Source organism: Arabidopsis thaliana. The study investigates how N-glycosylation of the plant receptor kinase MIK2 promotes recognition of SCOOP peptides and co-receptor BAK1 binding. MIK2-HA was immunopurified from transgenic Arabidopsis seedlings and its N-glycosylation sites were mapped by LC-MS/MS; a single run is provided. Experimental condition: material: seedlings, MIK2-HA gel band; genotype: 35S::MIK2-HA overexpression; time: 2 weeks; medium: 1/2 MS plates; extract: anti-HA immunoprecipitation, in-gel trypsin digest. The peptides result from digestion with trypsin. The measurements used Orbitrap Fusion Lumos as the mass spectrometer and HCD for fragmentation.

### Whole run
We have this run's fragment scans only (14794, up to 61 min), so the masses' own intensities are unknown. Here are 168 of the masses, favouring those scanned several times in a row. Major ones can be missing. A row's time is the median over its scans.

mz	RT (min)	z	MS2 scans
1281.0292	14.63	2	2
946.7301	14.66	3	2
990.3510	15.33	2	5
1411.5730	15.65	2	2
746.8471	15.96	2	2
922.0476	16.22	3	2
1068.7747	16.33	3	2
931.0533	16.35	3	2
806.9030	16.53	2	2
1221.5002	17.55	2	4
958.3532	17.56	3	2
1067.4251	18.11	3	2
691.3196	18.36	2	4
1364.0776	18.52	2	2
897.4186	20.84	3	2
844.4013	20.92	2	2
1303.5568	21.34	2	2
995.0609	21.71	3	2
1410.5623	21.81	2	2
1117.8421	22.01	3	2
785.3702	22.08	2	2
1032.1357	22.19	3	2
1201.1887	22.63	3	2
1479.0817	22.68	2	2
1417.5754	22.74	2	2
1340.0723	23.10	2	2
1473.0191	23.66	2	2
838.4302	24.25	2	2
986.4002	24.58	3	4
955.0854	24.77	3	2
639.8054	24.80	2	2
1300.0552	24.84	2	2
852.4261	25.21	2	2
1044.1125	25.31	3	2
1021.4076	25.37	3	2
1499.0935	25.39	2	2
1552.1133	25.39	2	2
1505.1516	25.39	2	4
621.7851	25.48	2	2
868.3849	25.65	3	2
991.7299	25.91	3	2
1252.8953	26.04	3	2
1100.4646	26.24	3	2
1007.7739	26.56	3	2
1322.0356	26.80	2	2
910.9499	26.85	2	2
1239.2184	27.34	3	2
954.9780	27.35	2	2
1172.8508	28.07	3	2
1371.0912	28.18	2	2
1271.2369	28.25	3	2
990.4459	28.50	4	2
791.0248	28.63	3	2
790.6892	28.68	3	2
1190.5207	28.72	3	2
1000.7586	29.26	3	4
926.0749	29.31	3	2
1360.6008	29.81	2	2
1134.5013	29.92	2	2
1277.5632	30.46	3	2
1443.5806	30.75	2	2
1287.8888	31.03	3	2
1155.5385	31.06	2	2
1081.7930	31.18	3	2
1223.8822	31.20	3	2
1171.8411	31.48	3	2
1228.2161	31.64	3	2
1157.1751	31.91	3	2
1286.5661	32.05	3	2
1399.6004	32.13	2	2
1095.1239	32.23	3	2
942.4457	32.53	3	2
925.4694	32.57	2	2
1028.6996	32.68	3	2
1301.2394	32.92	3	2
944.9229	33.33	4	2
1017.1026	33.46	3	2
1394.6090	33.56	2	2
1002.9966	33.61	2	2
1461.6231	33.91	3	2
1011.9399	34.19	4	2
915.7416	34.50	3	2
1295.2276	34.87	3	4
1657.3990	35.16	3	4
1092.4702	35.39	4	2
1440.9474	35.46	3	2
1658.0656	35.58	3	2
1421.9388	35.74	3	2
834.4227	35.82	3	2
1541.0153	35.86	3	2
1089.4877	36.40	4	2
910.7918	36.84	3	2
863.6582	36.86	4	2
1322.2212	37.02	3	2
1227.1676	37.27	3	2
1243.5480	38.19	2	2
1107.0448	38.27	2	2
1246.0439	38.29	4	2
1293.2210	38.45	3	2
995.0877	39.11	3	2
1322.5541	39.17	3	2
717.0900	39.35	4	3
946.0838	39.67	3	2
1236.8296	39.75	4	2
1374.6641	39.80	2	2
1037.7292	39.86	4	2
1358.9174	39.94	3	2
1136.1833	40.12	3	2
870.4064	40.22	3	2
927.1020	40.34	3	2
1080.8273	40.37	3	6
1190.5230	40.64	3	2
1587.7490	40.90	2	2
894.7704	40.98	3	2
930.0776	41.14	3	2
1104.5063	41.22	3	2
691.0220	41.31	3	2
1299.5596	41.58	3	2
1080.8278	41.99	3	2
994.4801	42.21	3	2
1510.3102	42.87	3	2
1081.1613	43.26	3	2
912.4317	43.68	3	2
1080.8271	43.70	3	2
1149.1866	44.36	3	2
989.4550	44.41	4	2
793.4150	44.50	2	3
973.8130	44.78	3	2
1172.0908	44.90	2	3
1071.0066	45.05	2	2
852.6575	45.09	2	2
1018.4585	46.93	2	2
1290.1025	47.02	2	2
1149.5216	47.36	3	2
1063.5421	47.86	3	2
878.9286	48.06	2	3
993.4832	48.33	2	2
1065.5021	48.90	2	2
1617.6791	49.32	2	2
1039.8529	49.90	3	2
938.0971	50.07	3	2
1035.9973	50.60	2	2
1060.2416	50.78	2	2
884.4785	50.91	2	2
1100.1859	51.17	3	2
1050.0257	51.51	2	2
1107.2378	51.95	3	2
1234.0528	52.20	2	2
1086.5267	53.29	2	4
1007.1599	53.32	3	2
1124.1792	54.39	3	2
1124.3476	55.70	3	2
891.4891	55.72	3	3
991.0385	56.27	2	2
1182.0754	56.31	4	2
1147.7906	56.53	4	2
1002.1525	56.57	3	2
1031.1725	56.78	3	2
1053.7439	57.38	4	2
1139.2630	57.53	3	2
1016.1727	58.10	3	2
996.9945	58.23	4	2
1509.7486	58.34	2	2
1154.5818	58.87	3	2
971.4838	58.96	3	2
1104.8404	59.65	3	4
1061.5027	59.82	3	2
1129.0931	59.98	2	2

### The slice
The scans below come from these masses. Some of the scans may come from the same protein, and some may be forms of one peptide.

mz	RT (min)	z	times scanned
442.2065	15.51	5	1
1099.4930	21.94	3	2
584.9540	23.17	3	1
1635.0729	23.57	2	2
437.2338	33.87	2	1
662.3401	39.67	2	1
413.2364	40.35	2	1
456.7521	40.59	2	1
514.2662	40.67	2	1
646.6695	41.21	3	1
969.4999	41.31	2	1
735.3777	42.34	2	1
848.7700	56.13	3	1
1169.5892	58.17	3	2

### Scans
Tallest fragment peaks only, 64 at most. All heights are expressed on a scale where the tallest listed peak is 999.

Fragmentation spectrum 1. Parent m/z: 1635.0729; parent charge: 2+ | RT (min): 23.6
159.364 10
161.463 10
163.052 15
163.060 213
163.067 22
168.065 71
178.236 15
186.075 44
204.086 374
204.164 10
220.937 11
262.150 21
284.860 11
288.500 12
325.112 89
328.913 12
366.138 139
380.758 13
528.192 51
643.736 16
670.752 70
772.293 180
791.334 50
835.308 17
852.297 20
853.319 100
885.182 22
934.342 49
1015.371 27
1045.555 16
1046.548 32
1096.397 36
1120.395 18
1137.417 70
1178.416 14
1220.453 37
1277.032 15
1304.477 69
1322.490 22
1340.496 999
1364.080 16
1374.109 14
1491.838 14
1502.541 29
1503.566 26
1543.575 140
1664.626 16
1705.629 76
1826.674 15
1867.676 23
Possible peptides: unidentified

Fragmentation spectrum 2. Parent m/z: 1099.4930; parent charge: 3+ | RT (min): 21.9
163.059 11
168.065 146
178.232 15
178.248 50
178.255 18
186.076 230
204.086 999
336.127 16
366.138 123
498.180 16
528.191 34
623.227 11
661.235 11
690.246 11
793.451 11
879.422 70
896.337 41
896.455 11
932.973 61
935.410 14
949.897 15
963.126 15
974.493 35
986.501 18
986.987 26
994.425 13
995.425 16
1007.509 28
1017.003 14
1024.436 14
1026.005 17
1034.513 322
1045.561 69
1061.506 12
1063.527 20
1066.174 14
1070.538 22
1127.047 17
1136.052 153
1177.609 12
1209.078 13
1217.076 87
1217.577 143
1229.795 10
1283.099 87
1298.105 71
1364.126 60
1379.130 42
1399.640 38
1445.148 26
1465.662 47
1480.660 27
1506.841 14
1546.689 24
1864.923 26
Possible peptides: no confident match

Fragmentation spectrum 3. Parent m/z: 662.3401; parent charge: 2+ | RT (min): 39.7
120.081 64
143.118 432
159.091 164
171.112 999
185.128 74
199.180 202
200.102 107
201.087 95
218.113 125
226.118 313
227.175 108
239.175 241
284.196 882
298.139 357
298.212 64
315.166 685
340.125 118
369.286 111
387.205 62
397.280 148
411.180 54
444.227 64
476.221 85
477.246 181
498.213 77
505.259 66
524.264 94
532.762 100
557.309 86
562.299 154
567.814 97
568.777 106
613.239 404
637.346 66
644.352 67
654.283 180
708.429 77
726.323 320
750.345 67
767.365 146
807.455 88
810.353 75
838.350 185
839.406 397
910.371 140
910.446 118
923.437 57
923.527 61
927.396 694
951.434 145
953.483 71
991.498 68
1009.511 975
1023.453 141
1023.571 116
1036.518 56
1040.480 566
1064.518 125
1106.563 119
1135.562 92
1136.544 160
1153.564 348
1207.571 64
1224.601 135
Possible peptides:
1) VALLC(+57.02)LHSDPQA, probability 99%
Protein: MDIS1-interacting receptor like kinase 2 (MIK2, Q8VZG8)
Fragment annotation:
m/z 143.118: a2
m/z 171.112: b2
m/z 185.128: int. AL
m/z 199.180: int. LL-28
m/z 200.102: y2-18
m/z 201.087: y2-17
m/z 218.113: y2
m/z 226.118: int. PQ
m/z 227.175: int. LL
m/z 284.196: b3
m/z 298.139: y3-17
m/z 298.212: int. ALL
m/z 315.166: y3
m/z 340.125: int. HSD
m/z 369.286: a4
m/z 387.205: int. LLC(+57.02)
m/z 397.280: b4
m/z 411.180: int. C(+57.02)LH
m/z 498.213: int. C(+57.02)LHS
m/z 505.259: b9^2+
m/z 524.264: int. LC(+57.02)LH
m/z 557.309: b5
m/z 568.777: y10-17^2+
m/z 654.283: y6
m/z 750.345: y7-17
m/z 767.365: y7
m/z 807.455: b7
m/z 910.371: y8-17
m/z 927.396: y8
m/z 991.498: b9-18
m/z 1009.511: b9
m/z 1023.453: y9-17
m/z 1040.480: y9
m/z 1106.563: b10
m/z 1135.562: y10-18
m/z 1136.544: y10-17
m/z 1153.564: y10
m/z 1207.571: y11-17
m/z 1224.601: y11

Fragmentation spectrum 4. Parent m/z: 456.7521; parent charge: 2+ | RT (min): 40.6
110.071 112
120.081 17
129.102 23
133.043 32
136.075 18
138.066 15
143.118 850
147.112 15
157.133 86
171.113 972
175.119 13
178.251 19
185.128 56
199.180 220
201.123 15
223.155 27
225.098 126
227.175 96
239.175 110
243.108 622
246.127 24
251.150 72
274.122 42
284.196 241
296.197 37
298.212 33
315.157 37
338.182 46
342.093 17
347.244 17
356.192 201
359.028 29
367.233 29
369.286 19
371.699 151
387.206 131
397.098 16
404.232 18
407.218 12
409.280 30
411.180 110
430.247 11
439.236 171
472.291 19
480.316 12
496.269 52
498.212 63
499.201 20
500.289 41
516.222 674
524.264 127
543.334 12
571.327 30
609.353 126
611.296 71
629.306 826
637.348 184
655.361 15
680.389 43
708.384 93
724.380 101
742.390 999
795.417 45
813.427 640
Relative to scan 3, the neutral mass is about 411.18 Da lighter. Shared peaks include that scan's b2 and b3. Shifted by that mass: scan 3's y6 to 243.108 (y2 here), y7 to 356.192 (y3 here), y8 to 516.222 (y4 here), y9 to 629.306 (y5 here), y10 to 742.390 (y6 here).
Possible peptides:
1) VALLC(+57.02)LHS, probability 99%
Protein: MDIS1-interacting receptor like kinase 2 (MIK2, Q8VZG8)
Fragment annotation:
m/z 110.071: imm. H
m/z 133.043: imm. C(cam)
m/z 143.118: a2
m/z 157.133: int. AL-28
m/z 171.113: b2
m/z 185.128: int. AL
m/z 199.180: int. LL-28
m/z 223.155: int. LH-28
m/z 225.098: y2-18
m/z 227.175: int. LL
m/z 243.108: y2
m/z 246.127: int. LC(+57.02)-28
m/z 251.150: int. LH
m/z 274.122: int. LC(+57.02)
m/z 284.196: b3
m/z 298.212: int. ALL
m/z 315.157: y5^2+
m/z 338.182: y3-18
m/z 356.192: y3
m/z 371.699: y6^2+
m/z 387.206: int. LLC(+57.02)
m/z 404.232: b7^2+
m/z 407.218: y7^2+
m/z 411.180: int. C(+57.02)LH
m/z 498.212: y4-18
m/z 500.289: int. LLC(+57.02)L
m/z 516.222: y4
m/z 524.264: int. LC(+57.02)LH
m/z 611.296: y5-18
m/z 629.306: y5
m/z 724.380: y6-18
m/z 742.390: y6
m/z 795.417: y7-18
m/z 813.427: y7

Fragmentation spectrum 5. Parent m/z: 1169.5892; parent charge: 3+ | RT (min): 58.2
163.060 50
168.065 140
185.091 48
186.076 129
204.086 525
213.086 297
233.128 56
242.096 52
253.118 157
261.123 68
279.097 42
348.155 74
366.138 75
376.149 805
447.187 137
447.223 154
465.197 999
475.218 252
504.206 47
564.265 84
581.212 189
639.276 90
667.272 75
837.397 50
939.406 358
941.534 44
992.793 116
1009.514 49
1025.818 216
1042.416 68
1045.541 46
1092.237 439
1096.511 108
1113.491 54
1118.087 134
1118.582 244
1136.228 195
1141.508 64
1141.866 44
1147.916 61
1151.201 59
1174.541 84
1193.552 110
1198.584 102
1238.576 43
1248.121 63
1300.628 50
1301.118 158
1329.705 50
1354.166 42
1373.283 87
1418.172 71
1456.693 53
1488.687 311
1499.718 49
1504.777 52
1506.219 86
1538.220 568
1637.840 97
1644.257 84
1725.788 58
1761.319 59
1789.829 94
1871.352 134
Possible peptides: not identified

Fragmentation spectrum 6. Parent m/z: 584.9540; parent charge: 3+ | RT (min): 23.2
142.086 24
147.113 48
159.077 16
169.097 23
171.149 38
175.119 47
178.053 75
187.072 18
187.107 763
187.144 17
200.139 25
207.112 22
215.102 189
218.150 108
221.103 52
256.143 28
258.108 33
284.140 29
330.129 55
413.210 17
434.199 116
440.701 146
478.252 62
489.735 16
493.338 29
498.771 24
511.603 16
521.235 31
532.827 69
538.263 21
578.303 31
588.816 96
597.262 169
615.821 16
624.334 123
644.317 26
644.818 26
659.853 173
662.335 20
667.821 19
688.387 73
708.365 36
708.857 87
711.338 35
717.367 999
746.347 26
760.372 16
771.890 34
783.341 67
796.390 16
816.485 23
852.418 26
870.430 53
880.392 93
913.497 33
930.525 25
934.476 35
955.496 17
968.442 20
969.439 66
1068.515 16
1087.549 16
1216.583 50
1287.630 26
Possible peptides: no peptide assigned

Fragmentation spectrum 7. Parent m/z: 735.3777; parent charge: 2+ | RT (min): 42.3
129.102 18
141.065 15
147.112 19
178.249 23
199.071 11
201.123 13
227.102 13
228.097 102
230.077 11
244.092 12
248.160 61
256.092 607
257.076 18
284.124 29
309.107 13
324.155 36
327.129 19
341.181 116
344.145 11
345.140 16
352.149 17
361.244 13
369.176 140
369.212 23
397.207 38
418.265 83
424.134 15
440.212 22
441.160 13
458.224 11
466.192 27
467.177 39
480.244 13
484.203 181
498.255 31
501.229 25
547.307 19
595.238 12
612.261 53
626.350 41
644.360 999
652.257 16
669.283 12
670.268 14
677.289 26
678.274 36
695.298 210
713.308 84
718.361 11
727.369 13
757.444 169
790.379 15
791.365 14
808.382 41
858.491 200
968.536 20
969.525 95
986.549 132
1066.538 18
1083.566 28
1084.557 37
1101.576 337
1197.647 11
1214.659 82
Possible peptides: unknown

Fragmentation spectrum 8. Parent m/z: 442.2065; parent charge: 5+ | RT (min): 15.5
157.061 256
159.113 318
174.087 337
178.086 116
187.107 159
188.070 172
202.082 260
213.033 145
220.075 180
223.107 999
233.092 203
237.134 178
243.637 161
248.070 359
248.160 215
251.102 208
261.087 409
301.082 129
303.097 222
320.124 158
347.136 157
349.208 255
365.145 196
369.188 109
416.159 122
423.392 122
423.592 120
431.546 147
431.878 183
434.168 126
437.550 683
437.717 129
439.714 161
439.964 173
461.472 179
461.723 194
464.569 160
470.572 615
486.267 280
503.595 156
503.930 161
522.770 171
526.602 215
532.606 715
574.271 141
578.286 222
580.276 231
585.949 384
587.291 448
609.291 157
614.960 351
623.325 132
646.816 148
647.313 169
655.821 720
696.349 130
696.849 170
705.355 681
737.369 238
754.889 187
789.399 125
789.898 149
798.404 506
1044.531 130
Possible peptides:
1) NSYSC(+57.02)SVVHEGLHNHHTTK, probability 99%
Fragment annotation:
m/z 159.113: int. SV-28
m/z 174.087: a2
m/z 187.107: int. SV
m/z 202.082: b2
m/z 220.075: int. SC(+57.02)-28
m/z 223.107: int. SY-28
m/z 233.092: int. SY-18
m/z 237.134: int. VH
m/z 243.637: y4^2+
m/z 248.070: int. SC(+57.02)
m/z 248.160: y2
m/z 251.102: int. SY
m/z 347.136: b3-18
m/z 349.208: y3
m/z 365.145: b3
m/z 369.188: y6^2+
m/z 434.168: b4-18
m/z 437.550: y11^3+
m/z 437.717: y7^2+
m/z 470.572: y12^3+
m/z 486.267: y4
m/z 503.595: y13^3+
m/z 503.930: y13^3+ isotope
m/z 522.770: y9^2+
m/z 532.606: y14^3+
m/z 578.286: y10-18^2+
m/z 585.949: y15^3+
m/z 587.291: y10^2+
m/z 614.960: y16^3+
m/z 623.325: y5
m/z 646.816: y11-18^2+
m/z 647.313: y11-17^2+
m/z 655.821: y11^2+
m/z 696.349: y12-18^2+
m/z 696.849: y12-18^2+ isotope
m/z 705.355: y12^2+
m/z 737.369: y6
m/z 754.889: y13^2+
m/z 789.399: y14-18^2+
m/z 789.898: y14-17^2+
m/z 798.404: y14^2+
m/z 1044.531: y9

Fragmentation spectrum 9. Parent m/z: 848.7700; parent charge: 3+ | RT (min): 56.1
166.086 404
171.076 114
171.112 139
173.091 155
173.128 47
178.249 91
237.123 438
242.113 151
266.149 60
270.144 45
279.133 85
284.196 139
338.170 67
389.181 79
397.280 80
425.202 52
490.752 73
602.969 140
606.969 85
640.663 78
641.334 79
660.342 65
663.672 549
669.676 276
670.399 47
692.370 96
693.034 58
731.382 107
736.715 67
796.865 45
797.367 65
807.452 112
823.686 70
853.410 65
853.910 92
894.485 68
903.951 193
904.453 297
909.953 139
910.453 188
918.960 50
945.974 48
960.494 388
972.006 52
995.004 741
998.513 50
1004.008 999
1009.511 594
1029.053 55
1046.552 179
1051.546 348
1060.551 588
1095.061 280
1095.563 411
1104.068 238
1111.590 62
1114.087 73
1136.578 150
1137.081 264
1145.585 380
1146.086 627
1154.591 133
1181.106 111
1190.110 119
Against scan 3, this peptide measures about 1220.62 Da heavier. Shared peaks include that scan's b2, b3, b4, b7 and b9.
Possible peptides:
1) VALLC(+57.02)LHSDPQARPTM(+15.99)LSISTAF, probability 95%
Protein: MDIS1-interacting receptor like kinase 2 (MIK2, Q8VZG8)
Fragment annotation:
m/z 166.086: y1
m/z 171.112: b2
m/z 173.091: int. TA
m/z 237.123: y2
m/z 284.196: b3
m/z 338.170: y3
m/z 397.280: b4
m/z 425.202: y4
m/z 670.399: b6
m/z 731.382: b13^2+
m/z 807.452: b7
m/z 894.485: b8
m/z 903.951: b16^2+
m/z 904.453: b16^2+ isotope
m/z 960.494: b17^2+
m/z 995.004: b18-18^2+
m/z 1004.008: b18^2+
m/z 1009.511: b9
m/z 1051.546: b19-18^2+
m/z 1060.551: b19^2+
m/z 1095.061: b20-18^2+
m/z 1095.563: b20-17^2+
m/z 1104.068: b20^2+
m/z 1145.585: b21-18^2+
m/z 1146.086: b21-17^2+
m/z 1154.591: b21^2+
m/z 1181.106: b22-18^2+
m/z 1190.110: b22^2+

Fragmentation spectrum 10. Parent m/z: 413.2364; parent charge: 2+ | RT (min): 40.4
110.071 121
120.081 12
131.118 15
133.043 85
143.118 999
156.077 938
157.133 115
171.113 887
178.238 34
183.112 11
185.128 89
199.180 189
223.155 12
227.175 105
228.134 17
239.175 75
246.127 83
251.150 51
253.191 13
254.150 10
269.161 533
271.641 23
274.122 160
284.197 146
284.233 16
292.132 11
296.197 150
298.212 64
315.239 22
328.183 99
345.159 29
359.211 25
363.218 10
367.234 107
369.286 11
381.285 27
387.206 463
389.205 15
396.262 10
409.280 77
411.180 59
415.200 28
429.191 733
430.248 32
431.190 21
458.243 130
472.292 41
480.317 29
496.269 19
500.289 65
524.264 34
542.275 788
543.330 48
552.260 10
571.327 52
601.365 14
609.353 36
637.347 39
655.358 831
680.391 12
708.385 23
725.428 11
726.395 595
Compared with scan 4, the neutral mass is about 87.03 Da lighter. Recurring here: that scan's b2 and b3. Shifted by that mass, divided by the ion's charge: scan 4's y2 to 156.077 (y1 here), y3 to 269.161 (y2 here), y4 to 429.191 (y3 here), y5 to 542.275 (y4 here), y5^2+ to 271.641 (y4^2+ here).
Possible peptides:
1) VALLC(+57.02)LH, probability 99%
Protein: MDIS1-interacting receptor like kinase 2 (MIK2, Q8VZG8)
Fragment annotation:
m/z 110.071: imm. H
m/z 133.043: imm. C(cam)
m/z 143.118: a2
m/z 156.077: y1
m/z 157.133: int. AL-28
m/z 171.113: b2
m/z 185.128: int. AL
m/z 199.180: int. LL-28
m/z 227.175: int. LL
m/z 246.127: int. LC(+57.02)-28
m/z 251.150: y2-18
m/z 269.161: y2
m/z 271.641: y4^2+
m/z 274.122: int. LC(+57.02)
m/z 284.197: b3
m/z 298.212: int. ALL
m/z 328.183: y5^2+
m/z 387.206: int. LLC(+57.02)
m/z 411.180: y3-18
m/z 429.191: y3
m/z 458.243: int. ALLC(+57.02)
m/z 500.289: int. LLC(+57.02)L
m/z 524.264: y4-18
m/z 542.275: y4
m/z 655.358: y5
m/z 726.395: y6

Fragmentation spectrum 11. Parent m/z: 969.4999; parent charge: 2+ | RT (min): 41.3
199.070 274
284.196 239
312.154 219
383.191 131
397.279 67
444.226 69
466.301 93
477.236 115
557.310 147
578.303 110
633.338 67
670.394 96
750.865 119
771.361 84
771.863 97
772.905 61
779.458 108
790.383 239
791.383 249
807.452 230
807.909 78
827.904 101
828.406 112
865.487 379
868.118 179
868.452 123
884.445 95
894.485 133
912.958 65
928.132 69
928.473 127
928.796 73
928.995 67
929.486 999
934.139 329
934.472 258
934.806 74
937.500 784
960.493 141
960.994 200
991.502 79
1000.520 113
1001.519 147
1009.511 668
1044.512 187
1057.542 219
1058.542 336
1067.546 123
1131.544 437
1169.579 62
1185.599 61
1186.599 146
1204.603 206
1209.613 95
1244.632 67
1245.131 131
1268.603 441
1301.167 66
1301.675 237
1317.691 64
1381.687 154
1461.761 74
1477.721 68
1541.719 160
Against scan 9, this peptide measures about 606.30 Da lighter. Shared peaks include scan 9's b3, b4, b6, b7, b8 and b9.
Possible peptides:
1) VALLC(+57.02)LHSDPQARPTM(+15.99)L, probability 95%
Protein: MDIS1-interacting receptor like kinase 2 (MIK2, Q8VZG8)
Fragment annotation:
m/z 284.196: b3
m/z 397.279: b4
m/z 477.236: y4
m/z 557.310: b5
m/z 633.338: y5
m/z 670.394: b6
m/z 771.361: y13^2+
m/z 771.863: y13^2+ isotope
m/z 779.458: a7
m/z 807.452: b7
m/z 827.904: y14^2+
m/z 828.406: y14^2+ isotope
m/z 865.487: y8-64
m/z 884.445: y15^2+
m/z 894.485: b8
m/z 929.486: y8
m/z 937.500: precursor-64^2+
m/z 960.493: precursor-18^2+
m/z 960.994: precursor-17^2+
m/z 991.502: b9-18
m/z 1009.511: b9
m/z 1044.512: y9
m/z 1067.546: y10-64
m/z 1131.544: y10
m/z 1204.603: y11-64
m/z 1268.603: y11
m/z 1317.691: y12-64
m/z 1381.687: y12
m/z 1461.761: b13
m/z 1477.721: y13-64
m/z 1541.719: y13

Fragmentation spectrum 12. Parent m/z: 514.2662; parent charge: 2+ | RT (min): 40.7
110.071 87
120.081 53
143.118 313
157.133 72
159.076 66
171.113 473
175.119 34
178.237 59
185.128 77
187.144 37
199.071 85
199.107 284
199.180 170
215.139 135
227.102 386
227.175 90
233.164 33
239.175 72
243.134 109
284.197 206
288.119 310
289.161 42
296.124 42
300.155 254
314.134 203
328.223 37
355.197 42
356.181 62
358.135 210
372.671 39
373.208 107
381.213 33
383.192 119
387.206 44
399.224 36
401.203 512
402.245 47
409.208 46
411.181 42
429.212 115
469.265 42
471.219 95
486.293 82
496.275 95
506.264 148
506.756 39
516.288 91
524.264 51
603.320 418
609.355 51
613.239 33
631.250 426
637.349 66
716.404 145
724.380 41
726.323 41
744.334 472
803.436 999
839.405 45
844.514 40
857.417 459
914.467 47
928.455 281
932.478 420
Against scan 4, this peptide measures about 115.03 Da heavier. The peaks in common include scan 4's b2 and b3. Moved by the same mass, divided by the ion's charge: that scan's y2 to 358.135 (y3 here), y3 to 471.219 (y4 here), y4 to 631.250 (y5 here), y5 to 744.334 (y6 here), y5^2+ to 372.671 (y6^2+ here).
Possible peptides:
1) VALLC(+57.02)LHSD, probability 99%
Protein: MDIS1-interacting receptor like kinase 2 (MIK2, Q8VZG8)
Fragment annotation:
m/z 110.071: imm. H
m/z 143.118: a2
m/z 171.113: b2
m/z 284.197: b3
m/z 358.135: y3
m/z 372.671: y6^2+
m/z 387.206: int. LLC(+57.02)
m/z 411.181: int. C(+57.02)LH
m/z 429.212: y7^2+
m/z 471.219: y4
m/z 524.264: int. LC(+57.02)LH
m/z 613.239: y5-18
m/z 631.250: y5
m/z 726.323: y6-18
m/z 744.334: y6
m/z 839.405: y7-18
m/z 857.417: y7
m/z 928.455: y8

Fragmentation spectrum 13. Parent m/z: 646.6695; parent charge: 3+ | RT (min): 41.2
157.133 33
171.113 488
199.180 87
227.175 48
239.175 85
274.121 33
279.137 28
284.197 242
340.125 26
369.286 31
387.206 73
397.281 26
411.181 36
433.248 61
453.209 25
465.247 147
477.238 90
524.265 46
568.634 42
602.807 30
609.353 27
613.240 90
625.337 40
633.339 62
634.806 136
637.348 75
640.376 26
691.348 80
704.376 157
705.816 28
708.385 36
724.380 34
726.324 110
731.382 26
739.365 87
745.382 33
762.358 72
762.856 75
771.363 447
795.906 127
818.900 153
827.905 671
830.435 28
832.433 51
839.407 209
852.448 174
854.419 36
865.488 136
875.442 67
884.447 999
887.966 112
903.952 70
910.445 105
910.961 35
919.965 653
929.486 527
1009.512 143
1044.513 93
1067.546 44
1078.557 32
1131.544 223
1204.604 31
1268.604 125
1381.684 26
Same neutral mass as scan 11, at another charge and at about the same time. Shared peaks include scan 11's y8, y9, y10, y11, y12, y13^2+, y14^2+ and y15^2+.
Possible peptides:
1) VALLC(+57.02)LHSDPQARPTM(+15.99)L, probability 99%
Protein: MDIS1-interacting receptor like kinase 2 (MIK2, Q8VZG8)
Fragment annotation:
m/z 171.113: b2
m/z 199.180: int. LL-28
m/z 227.175: int. LL
m/z 274.121: int. LC(+57.02)
m/z 279.137: y2
m/z 284.197: b3
m/z 340.125: int. HSD
m/z 369.286: a4
m/z 387.206: int. LLC(+57.02)
m/z 397.281: b4
m/z 411.181: int. C(+57.02)LH
m/z 433.248: y8-64^2+
m/z 453.209: int. LHSD
m/z 465.247: y8^2+
m/z 477.238: y4
m/z 524.265: int. LC(+57.02)LH
m/z 602.807: y11-64^2+
m/z 625.337: precursor-64^3+
m/z 633.339: y5
m/z 634.806: y11^2+
m/z 640.376: y6-64
m/z 691.348: y12^2+
m/z 704.376: y6
m/z 731.382: b13^2+
m/z 739.365: y13-64^2+
m/z 762.358: y13-18^2+
m/z 762.856: y13-17^2+
m/z 771.363: y13^2+
m/z 795.906: y14-64^2+
m/z 818.900: y14-18^2+
m/z 827.905: y14^2+
m/z 830.435: b15^2+
m/z 832.433: y7
m/z 852.448: y15-64^2+
m/z 865.488: y8-64
m/z 875.442: y15-18^2+
m/z 884.447: y15^2+
m/z 887.966: y16-64^2+
m/z 903.952: b16^2+
m/z 910.961: y16-18^2+
m/z 919.965: y16^2+
m/z 929.486: y8
m/z 1009.512: b9
m/z 1044.513: y9
m/z 1067.546: y10-64
m/z 1131.544: y10
m/z 1204.604: y11-64
m/z 1268.604: y11
m/z 1381.684: y12

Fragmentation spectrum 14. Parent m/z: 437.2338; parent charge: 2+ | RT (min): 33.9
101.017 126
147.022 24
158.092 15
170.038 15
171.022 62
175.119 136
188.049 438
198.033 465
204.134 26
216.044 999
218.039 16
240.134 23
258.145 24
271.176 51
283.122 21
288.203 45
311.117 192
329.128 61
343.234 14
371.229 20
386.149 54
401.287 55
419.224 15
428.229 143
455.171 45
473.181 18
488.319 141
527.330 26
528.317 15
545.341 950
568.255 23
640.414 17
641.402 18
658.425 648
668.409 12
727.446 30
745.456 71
Possible peptides: unassigned

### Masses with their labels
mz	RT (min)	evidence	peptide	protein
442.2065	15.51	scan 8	NSYSC(+57.02)SVVHEGLHNHHTTK	-
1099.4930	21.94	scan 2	unassigned	-
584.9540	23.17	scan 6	unassigned	-
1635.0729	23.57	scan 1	unassigned	-
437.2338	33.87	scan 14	unassigned	-
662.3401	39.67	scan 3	VALLC(+57.02)LHSDPQA	MIK2
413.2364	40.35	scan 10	VALLC(+57.02)LH	MIK2
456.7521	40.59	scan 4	VALLC(+57.02)LHS	MIK2
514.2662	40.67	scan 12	VALLC(+57.02)LHSD	MIK2
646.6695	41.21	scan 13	VALLC(+57.02)LHSDPQARPTM(+15.99)L	MIK2
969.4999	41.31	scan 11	VALLC(+57.02)LHSDPQARPTM(+15.99)L	MIK2
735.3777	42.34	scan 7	unassigned	-
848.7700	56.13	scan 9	VALLC(+57.02)LHSDPQARPTM(+15.99)LSISTAF	MIK2
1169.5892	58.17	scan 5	unassigned	-

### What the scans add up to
- Scans 3, 4, 9, 10, 11, 12 and 13: 6 peptides of MDIS1-interacting receptor like kinase 2 (MIK2, Q8VZG8). These scans cover residues 1022-1044 of its 1045 residues.